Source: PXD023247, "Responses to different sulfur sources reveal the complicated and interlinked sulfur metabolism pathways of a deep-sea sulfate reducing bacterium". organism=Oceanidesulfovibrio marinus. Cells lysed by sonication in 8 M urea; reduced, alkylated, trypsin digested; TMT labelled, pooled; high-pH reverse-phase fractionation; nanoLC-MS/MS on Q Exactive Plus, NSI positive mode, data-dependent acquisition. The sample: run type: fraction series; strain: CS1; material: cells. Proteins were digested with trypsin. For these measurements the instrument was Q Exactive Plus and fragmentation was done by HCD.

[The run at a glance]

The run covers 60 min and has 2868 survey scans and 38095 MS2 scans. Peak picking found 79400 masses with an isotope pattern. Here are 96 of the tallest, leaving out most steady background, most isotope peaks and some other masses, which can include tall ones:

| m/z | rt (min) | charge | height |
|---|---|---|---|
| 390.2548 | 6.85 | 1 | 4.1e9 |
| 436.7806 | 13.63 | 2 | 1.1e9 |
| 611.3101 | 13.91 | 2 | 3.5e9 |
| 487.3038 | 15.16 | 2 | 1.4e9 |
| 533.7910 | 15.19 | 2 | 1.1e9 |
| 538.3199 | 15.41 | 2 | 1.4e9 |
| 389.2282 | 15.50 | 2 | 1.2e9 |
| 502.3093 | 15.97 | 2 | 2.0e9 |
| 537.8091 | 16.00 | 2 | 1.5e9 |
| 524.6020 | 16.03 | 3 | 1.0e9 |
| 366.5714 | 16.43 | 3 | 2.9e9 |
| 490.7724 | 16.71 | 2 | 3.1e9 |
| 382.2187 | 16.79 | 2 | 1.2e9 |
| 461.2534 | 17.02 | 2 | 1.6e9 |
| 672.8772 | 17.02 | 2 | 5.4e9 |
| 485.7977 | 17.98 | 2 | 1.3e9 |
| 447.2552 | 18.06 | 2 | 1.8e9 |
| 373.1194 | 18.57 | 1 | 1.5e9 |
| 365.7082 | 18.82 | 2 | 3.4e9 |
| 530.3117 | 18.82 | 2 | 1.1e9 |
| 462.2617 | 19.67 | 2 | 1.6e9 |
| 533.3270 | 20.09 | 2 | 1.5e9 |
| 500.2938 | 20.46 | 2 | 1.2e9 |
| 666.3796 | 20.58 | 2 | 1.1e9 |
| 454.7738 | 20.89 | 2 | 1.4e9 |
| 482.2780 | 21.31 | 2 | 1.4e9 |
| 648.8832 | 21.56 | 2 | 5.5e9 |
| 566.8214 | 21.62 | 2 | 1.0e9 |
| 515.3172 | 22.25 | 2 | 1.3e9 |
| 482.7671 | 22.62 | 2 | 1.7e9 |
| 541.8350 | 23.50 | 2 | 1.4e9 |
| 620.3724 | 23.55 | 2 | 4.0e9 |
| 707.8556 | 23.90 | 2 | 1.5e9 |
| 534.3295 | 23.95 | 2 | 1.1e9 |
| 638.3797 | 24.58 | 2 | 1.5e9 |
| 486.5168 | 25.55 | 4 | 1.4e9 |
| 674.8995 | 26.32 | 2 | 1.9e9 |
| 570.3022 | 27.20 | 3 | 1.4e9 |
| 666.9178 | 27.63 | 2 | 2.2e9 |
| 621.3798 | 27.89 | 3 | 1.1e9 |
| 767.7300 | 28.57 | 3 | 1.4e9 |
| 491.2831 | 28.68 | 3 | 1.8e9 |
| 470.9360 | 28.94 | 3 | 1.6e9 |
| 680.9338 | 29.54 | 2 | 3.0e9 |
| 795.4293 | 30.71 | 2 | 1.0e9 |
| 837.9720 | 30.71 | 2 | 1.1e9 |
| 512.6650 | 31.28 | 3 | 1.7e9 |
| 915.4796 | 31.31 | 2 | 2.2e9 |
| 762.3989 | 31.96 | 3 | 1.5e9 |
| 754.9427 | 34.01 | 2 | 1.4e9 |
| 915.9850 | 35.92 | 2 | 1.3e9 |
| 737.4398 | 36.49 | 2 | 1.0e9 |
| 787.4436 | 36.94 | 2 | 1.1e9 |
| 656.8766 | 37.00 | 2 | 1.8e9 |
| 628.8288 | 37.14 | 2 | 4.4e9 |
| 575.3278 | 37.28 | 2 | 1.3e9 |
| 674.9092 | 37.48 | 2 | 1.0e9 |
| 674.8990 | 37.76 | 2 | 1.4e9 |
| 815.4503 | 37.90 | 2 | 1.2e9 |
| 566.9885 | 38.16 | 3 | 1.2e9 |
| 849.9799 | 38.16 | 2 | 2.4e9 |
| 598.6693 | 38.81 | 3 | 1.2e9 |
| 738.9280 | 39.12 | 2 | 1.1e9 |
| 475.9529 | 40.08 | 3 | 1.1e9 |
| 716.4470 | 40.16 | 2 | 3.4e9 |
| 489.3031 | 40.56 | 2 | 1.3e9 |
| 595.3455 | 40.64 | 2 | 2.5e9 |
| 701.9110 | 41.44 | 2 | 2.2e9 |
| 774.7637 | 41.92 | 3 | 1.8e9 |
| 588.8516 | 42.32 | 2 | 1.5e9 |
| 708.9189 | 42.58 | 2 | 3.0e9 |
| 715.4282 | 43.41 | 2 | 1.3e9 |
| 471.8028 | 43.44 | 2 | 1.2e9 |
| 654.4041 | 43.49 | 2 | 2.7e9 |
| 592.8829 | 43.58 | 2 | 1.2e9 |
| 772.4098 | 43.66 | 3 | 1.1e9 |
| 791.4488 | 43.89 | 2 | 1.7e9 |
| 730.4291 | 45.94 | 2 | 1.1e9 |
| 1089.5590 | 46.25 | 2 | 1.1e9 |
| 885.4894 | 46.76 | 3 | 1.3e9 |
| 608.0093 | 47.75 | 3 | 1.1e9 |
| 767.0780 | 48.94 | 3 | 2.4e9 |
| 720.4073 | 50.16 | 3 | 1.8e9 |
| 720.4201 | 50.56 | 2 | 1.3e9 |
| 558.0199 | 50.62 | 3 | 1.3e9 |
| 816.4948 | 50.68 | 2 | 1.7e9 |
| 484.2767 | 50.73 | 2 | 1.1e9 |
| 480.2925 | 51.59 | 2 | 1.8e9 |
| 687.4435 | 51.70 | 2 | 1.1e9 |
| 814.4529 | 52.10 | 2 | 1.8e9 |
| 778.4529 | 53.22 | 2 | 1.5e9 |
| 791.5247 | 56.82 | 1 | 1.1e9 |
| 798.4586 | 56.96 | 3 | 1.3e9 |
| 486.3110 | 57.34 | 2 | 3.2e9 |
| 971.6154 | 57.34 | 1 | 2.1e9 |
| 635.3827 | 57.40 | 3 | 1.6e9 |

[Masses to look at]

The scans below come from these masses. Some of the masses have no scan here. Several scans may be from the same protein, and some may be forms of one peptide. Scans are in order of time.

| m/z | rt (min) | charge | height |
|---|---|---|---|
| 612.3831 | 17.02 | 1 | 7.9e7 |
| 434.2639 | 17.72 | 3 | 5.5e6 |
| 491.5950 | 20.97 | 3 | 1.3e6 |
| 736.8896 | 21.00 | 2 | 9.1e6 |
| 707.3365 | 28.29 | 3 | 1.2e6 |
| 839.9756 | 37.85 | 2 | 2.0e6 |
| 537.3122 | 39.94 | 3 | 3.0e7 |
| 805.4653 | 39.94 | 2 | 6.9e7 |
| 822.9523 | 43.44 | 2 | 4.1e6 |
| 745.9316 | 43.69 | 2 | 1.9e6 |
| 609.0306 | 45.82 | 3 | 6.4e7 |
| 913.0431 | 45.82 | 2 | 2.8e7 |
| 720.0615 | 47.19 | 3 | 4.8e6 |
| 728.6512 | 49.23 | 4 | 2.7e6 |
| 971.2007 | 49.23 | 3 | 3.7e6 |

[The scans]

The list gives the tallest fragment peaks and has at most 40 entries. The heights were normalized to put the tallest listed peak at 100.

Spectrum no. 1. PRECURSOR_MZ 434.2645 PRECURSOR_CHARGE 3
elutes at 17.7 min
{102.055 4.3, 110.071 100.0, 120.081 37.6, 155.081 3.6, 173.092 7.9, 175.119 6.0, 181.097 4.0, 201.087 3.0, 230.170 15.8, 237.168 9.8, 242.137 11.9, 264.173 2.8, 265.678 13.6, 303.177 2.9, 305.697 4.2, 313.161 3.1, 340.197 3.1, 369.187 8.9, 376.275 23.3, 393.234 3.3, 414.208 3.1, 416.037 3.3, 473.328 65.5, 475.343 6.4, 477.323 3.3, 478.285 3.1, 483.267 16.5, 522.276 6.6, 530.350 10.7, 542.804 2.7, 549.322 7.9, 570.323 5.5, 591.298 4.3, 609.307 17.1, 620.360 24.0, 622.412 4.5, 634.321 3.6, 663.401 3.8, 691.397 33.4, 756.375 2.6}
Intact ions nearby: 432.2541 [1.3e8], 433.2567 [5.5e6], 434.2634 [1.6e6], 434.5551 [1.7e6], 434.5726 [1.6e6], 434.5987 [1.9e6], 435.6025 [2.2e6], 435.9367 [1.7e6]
Peak assignments: y1 at 376.28, y2 at 473.33, y2 2+ at 237.17, y3 2+ at 305.70, b2 at 478.29, b3 at 549.32, b4 at 620.36, b5 at 691.40, a5 at 663.40, imm H at 110.07, imm F at 120.08, tag ion at 230.17
Ranking:
  [TMT6plex]-TFAAAHPK[TMT6plex], 99%
Source protein: histidine kinase (E8L03_07065, A0ABX6NDM7)

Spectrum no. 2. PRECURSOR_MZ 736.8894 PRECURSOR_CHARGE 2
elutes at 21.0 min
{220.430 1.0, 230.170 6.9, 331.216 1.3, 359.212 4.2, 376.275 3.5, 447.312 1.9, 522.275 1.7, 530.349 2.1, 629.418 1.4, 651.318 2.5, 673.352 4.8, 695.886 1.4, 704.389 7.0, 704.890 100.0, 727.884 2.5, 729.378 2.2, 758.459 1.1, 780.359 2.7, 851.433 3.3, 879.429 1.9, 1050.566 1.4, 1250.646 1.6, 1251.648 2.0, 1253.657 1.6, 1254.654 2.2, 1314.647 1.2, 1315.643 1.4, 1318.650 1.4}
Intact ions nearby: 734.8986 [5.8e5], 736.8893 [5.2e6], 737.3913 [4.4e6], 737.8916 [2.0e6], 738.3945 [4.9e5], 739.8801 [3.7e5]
Peak assignments: y1 at 376.28, y2 at 447.31, b1 at 359.21, b2 at 522.28, b3 at 651.32, b4 at 780.36, b5 at 879.43, y3-CH4SO at 530.35, y4-CH4SO at 629.42, y5-CH4SO at 758.46, y7-CH4SO at 1050.57, a1 at 331.22, a5 at 851.43, precursor-CH4SO 2+ at 704.89, precursor-H2O 2+ at 727.88, tag ion at 230.17
Ranking:
  [TMT6plex]-EYEEVM[Oxidation]AK[TMT6plex], 90%
Source protein: Curli production assembly/transport component CsgG (E8L03_15730, A0ABX6NI27)

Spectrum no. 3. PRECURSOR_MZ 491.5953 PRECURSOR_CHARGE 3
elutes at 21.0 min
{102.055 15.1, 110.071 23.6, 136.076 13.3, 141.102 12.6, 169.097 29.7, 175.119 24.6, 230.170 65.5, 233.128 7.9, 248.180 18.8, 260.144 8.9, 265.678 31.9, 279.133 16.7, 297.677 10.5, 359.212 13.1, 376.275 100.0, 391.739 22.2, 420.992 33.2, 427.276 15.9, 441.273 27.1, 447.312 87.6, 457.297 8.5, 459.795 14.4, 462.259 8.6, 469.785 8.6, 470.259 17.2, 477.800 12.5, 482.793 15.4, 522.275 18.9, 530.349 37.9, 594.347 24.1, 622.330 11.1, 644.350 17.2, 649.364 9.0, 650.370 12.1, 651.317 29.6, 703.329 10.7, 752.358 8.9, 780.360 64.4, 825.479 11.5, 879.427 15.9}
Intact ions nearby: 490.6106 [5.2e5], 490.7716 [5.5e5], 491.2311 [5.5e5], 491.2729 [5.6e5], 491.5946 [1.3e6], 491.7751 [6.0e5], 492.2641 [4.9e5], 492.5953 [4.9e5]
Same neutral mass as scan 2, at another charge and at about the same time. The peaks in common include that scan's b1, b2, b3, b4, b5, y1 and y2.
Peak assignments: y1 at 376.28, y2 at 447.31, y3 at 594.35, y3 2+ at 297.68, b1 at 359.21, b2 at 522.28, b3 at 651.32, b4 at 780.36, b5 at 879.43, y3-CH4SO at 530.35, y3-CH4SO 2+ at 265.68, precursor-CH4SO 3+ at 470.26, imm E at 102.06, imm Y at 136.08, tag ion at 230.17
Ranking:
  [TMT6plex]-EYEEVM[Oxidation]AK[TMT6plex], 99%
Source protein: Curli production assembly/transport component CsgG (E8L03_15730, A0ABX6NI27)

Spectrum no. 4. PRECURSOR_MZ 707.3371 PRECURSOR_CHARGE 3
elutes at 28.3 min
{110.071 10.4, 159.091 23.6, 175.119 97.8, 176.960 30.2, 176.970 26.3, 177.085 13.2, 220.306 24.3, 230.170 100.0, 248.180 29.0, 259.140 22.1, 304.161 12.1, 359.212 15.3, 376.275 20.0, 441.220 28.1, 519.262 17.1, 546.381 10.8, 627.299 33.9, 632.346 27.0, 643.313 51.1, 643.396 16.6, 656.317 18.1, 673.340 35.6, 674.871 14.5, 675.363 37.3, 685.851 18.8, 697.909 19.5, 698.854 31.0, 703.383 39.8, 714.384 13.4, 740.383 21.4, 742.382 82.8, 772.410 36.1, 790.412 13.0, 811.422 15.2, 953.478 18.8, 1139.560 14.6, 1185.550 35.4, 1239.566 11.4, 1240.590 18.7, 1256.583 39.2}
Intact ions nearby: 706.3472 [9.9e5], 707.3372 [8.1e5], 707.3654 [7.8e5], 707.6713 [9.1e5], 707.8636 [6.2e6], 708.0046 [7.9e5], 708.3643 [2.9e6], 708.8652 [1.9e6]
Peak assignments: y1 at 175.12, y2 at 304.16, y3 at 441.22, y4 at 627.30, y5 at 740.38, y6 at 811.42, b3 at 519.26, b4 at 632.35, b5 at 703.38, b6 at 790.41, b6-H2O at 772.41, imm H at 110.07, imm W at 159.09, tag ion at 230.17
Ranking:
  [TMT6plex]-SN[Deamidated]SLASM[Oxidation]EDQALWHER, 95%
Source protein: Adenylosuccinate lyase (DQK91_03255, A0A6P1ZMV8)

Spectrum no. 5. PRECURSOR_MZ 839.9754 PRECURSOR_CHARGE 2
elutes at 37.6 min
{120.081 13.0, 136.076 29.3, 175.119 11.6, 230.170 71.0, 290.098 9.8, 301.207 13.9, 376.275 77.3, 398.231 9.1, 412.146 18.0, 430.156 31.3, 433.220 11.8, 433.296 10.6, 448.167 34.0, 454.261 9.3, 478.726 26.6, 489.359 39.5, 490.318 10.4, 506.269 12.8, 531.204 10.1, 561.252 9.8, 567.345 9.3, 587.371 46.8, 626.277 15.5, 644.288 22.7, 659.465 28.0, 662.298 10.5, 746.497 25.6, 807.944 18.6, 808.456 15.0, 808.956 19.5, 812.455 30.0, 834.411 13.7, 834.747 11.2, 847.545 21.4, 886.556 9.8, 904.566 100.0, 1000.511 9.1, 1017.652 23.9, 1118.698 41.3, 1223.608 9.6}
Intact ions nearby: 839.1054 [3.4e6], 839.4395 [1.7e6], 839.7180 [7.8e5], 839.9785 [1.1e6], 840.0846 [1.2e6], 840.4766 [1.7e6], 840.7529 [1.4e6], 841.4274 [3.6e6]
Peak assignments: y1 at 376.28, y2 at 489.36, y4 at 659.47, y5 at 746.50, y6 at 847.55, y7 at 904.57, y8 at 1017.65, y9 at 1118.70, b3 at 290.10, b5 at 448.17, b6 at 561.25, b7 at 662.30, y7-H2O at 886.56, b5-H2O at 430.16, b7-H2O at 644.29, tag ion at 230.17
Ranking:
  SSDSAITIGTSGIIK[TMT6plex], 99%
Source protein: Curli production assembly/transport component CsgG (E8L03_15730, A0ABX6NI27)

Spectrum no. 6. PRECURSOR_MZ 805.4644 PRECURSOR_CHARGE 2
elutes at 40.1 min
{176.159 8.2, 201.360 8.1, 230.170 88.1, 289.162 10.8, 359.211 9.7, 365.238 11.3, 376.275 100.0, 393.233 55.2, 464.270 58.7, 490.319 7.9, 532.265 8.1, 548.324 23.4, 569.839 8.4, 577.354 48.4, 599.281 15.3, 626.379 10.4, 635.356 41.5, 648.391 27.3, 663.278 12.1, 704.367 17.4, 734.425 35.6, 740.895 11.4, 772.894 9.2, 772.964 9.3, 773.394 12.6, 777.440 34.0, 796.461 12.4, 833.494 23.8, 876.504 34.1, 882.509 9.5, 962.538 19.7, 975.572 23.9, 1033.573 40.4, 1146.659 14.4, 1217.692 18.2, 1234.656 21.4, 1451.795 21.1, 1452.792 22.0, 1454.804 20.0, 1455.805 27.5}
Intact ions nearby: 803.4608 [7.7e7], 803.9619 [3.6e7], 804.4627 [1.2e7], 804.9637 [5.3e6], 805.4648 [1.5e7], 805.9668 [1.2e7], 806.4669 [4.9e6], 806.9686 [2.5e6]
Peak assignments: y1 at 376.28, y3 at 548.32, y4 at 635.36, y5 at 734.43, y6 at 833.49, y7 at 962.54, y8 at 1033.57, y9 at 1146.66, y10 at 1217.69, b1 at 393.23, b2 at 464.27, b3 at 577.35, b4 at 648.39, b5 at 777.44, b6 at 876.50, b7 at 975.57, b10 at 1234.66, a1 at 365.24, precursor-H2O 2+ at 796.46, tag ion at 230.17
Ranking:
  [TMT6plex]-YAIAEVVSGDK[TMT6plex], 99%
Source protein: Curli production assembly/transport component CsgG (E8L03_15730, A0ABX6NI27)

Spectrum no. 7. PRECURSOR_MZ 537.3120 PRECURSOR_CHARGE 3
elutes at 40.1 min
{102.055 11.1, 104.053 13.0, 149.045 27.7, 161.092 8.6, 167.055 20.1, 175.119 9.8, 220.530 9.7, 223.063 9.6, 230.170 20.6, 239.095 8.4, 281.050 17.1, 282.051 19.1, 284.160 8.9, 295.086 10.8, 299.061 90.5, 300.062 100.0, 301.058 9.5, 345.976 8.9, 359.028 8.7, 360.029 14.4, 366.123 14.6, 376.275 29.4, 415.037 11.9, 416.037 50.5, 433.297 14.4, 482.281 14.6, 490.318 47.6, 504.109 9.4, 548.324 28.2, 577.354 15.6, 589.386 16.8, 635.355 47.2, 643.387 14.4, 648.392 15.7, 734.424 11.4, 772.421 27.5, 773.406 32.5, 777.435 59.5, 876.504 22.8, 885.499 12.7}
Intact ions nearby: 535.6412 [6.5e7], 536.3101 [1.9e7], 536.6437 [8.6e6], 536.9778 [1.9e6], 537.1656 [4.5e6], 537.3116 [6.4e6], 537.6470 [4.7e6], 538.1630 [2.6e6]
The same neutral mass as scan 6, at another charge and at about the same time. The peaks in common include that scan's b3, b4, b5, b6, y1, y3, y4 and y5.
Peak assignments: y1 at 376.28, y3 at 548.32, y4 at 635.36, y5 at 734.42, b3 at 577.35, b4 at 648.39, b5 at 777.44, b6 at 876.50, imm E at 102.06, tag ion at 230.17
Ranking:
  [TMT6plex]-YAIAEVVSGDK[TMT6plex], 98%
Source protein: Curli production assembly/transport component CsgG (E8L03_15730, A0ABX6NI27)

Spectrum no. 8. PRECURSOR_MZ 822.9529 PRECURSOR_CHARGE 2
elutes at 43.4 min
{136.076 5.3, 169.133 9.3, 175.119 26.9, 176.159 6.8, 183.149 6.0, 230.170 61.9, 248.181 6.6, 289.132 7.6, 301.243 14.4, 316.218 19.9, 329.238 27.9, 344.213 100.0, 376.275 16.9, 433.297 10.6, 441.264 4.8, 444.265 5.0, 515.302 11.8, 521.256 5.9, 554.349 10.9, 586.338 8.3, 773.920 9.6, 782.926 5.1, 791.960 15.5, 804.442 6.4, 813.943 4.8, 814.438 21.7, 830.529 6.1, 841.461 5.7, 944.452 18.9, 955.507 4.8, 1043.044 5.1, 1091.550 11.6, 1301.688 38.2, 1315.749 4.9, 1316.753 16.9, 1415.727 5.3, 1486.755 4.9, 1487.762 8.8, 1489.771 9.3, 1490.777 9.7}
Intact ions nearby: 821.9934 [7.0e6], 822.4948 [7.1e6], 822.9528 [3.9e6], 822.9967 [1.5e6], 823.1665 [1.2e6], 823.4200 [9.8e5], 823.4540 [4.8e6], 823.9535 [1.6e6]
Peak assignments: y1 at 175.12, y7 at 804.44, y10 at 1091.55, y12 at 1301.69, b1 at 344.21, b2 at 441.26, b3 at 554.35, b6 at 841.46, b7 at 955.51, y2-NH3 at 289.13, a1 at 316.22, precursor-H2O 2+ at 813.94, precursor-NH3 2+ at 814.44, tag ion at 230.17
Ranking:
  [TMT6plex]-NPISAENLTGLMR, 99%
Source protein: Adenylosuccinate lyase (DQK91_03255, A0A6P1ZMV8)

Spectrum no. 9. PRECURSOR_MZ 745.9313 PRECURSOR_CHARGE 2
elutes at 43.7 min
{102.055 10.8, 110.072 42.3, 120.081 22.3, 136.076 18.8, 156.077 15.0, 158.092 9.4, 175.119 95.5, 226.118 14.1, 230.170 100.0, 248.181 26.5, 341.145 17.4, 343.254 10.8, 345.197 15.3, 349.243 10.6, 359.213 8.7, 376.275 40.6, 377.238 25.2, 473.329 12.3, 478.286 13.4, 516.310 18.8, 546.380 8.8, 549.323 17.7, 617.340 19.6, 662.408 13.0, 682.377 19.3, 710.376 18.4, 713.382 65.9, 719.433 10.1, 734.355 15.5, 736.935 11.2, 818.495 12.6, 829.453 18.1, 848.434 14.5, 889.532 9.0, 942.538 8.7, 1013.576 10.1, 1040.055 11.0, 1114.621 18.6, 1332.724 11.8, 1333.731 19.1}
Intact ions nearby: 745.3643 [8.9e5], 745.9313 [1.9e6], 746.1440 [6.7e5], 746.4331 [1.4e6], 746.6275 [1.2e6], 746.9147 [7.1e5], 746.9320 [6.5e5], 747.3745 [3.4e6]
Peak assignments: y1 at 175.12, y9 at 829.45, y10 at 942.54, y11 at 1013.58, y12 at 1114.62, b1 at 377.24, b2 at 478.29, b3 at 549.32, b4 at 662.41, b5 at 719.43, b6 at 818.50, b7 at 889.53, y1-NH3 at 158.09, a1 at 349.24, imm E at 102.06, imm F at 120.08, tag ion at 230.17
Ranking:
  [TMT6plex]-FTALGVAAGGLER, 99%
Source protein: Adenylosuccinate lyase (DQK91_03255, A0A6P1ZMV8)

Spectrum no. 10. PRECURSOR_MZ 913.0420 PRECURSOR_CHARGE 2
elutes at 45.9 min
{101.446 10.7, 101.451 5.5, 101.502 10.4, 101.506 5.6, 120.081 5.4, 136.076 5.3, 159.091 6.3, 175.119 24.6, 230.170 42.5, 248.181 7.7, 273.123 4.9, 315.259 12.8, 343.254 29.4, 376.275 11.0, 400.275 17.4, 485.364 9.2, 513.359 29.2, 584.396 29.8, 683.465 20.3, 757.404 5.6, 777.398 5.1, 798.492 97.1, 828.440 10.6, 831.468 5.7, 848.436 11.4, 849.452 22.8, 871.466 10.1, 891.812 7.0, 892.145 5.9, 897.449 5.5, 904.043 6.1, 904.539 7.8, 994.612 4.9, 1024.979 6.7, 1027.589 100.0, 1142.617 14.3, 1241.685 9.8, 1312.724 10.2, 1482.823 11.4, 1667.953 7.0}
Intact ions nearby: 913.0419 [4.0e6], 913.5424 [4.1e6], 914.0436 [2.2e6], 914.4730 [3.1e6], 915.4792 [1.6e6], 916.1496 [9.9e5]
Peak assignments: y1 at 175.12, y7 at 831.47, y9 at 1027.59, y10 at 1142.62, y11 at 1241.69, y12 at 1312.72, y14 at 1482.82, b1 at 343.25, b2 at 400.28, b3 at 513.36, b4 at 584.40, b5 at 683.47, b6 at 798.49, b8 at 994.61, a1 at 315.26, a3 at 485.36, precursor-H2O 2+ at 904.04, tag ion at 230.17, precursor-H2O 2+ M+1 at 904.54
Ranking:
  [TMT6plex]-LGLAVDPVSTQIVQR, 99%
Source protein: Adenylosuccinate lyase (DQK91_03255, A0A6P1ZMV8)

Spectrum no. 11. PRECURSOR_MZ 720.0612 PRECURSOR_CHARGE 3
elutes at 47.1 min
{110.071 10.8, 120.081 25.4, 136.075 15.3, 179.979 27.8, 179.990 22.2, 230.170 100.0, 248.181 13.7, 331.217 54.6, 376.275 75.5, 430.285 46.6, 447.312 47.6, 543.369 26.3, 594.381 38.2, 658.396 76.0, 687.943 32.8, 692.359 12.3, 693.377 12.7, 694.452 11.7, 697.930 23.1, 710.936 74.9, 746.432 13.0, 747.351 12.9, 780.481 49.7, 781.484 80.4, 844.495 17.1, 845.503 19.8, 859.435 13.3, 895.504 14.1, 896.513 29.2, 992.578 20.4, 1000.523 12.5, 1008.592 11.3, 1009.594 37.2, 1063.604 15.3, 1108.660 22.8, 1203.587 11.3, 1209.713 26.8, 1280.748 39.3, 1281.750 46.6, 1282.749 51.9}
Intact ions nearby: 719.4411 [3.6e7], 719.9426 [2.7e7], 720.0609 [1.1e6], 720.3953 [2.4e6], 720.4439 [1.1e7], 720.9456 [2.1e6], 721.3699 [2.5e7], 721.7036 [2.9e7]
Peak assignments: y1 at 376.28, y2 at 447.31, y9 2+ at 692.36, y2-NH3 at 430.29, imm F at 120.08, imm Y at 136.08, tag ion at 230.17
Ranking:
  [TMT6plex]-FAVLDREYEEVMAK[TMT6plex], 60%
Source protein: Curli production assembly/transport component CsgG (E8L03_15730, A0ABX6NI27), if the peptide is right
Likely also present: [TMT6plex]-TVLDSVFAK[TMT6plex] (2+), giving b3 at 543.37, y3 at 594.38, b4 at 658.40, y5 at 780.48, b6 at 844.50, y6 at 895.50, y7 at 1008.59

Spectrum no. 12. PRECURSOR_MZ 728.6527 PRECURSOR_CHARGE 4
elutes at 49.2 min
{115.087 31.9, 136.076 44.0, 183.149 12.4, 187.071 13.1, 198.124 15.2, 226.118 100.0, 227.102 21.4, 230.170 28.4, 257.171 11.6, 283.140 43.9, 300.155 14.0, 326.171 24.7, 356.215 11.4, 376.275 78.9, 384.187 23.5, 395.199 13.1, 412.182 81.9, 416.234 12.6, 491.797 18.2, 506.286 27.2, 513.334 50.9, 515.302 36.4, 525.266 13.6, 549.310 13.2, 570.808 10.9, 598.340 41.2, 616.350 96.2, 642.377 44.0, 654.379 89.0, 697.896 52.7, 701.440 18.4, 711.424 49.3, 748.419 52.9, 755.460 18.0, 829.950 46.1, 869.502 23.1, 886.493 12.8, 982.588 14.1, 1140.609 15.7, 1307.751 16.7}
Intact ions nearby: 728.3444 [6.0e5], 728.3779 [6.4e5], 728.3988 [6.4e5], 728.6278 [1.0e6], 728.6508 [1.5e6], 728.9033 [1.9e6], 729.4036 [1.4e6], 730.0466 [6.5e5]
Peak assignments: y1 at 376.28, y2 at 513.33, y2 2+ at 257.17, y3 at 642.38, y4 at 755.46, y5 at 869.50, y6 at 982.59, y6 2+ at 491.80, y7 2+ at 549.31, y9 at 1307.75, y9 2+ at 654.38, y10 2+ at 697.90, y11 2+ at 748.42, y12 2+ at 829.95, y13 2+ at 886.49, b2 at 416.23, b3 at 515.30, b4 at 616.35, b9 at 1140.61, b4-H2O at 598.34, b5-H2O at 711.42, GE internal at 187.07, PQ-CO internal at 198.12, PQ internal at 226.12, PQG internal at 283.14, GEL internal at 300.16, PLD internal at 326.17, PQGE internal at 412.18, PQGEL internal at 525.27, imm Y at 136.08, tag ion at 230.17
Ranking:
  [TMT6plex]-DAVTLPQGELYTSPLDLNIEHK[TMT6plex], 99%
Source protein: histidine kinase (E8L03_07065, A0ABX6NDM7)

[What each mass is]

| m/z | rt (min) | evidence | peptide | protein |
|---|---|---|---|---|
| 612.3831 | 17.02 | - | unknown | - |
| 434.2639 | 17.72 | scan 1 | [TMT6plex]-TFAAAHPK[TMT6plex] | histidine kinase (A0ABX6NDM7) |
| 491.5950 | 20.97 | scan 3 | [TMT6plex]-EYEEVM[Oxidation]AK[TMT6plex] | Curli production assembly/transport component CsgG (A0ABX6NI27) |
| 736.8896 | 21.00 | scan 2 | [TMT6plex]-EYEEVM[Oxidation]AK[TMT6plex] | Curli production assembly/transport component CsgG (A0ABX6NI27) |
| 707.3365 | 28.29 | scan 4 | [TMT6plex]-SN[Deamidated]SLASM[Oxidation]EDQALWHER | Adenylosuccinate lyase (A0A6P1ZMV8) |
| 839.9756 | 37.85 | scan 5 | SSDSAITIGTSGIIK[TMT6plex] | Curli production assembly/transport component CsgG (A0ABX6NI27) |
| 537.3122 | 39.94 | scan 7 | [TMT6plex]-YAIAEVVSGDK[TMT6plex] | Curli production assembly/transport component CsgG (A0ABX6NI27) |
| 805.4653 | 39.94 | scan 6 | [TMT6plex]-YAIAEVVSGDK[TMT6plex] | Curli production assembly/transport component CsgG (A0ABX6NI27) |
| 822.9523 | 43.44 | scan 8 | [TMT6plex]-NPISAENLTGLMR | Adenylosuccinate lyase (A0A6P1ZMV8) |
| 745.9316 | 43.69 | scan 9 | [TMT6plex]-FTALGVAAGGLER | Adenylosuccinate lyase (A0A6P1ZMV8) |
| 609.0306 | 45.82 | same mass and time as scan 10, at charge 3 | [TMT6plex]-LGLAVDPVSTQIVQR | Adenylosuccinate lyase (A0A6P1ZMV8) |
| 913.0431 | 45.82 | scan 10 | [TMT6plex]-LGLAVDPVSTQIVQR | Adenylosuccinate lyase (A0A6P1ZMV8) |
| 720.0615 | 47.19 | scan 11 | [TMT6plex]-FAVLDREYEEVMAK[TMT6plex] (uncertain) | Curli production assembly/transport component CsgG (A0ABX6NI27), if the peptide is right |
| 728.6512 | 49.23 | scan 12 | [TMT6plex]-DAVTLPQGELYTSPLDLNIEHK[TMT6plex] | histidine kinase (A0ABX6NDM7) |
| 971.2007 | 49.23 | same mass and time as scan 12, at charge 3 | [TMT6plex]-DAVTLPQGELYTSPLDLNIEHK[TMT6plex] | histidine kinase (A0ABX6NDM7) |

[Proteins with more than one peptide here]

- Scans 1 and 12: 2 peptides of histidine kinase (E8L03_07065, A0ABX6NDM7). These scans cover residues 148-169 and 250-257 of its 1232 residues.
- Scans 2, 3, 5, 6 and 7: 3 peptides of Curli production assembly/transport component CsgG (E8L03_15730, A0ABX6NI27). These scans cover residues 95-109, 186-193 and 369-379 of its 424 residues. Scan 11 may belong here too.
- Scans 4, 8, 9 and 10: 4 peptides of Adenylosuccinate lyase (DQK91_03255, A0A6P1ZMV8). These scans cover residues 202-216, 223-235, 270-282 and 286-301 of its 432 residues.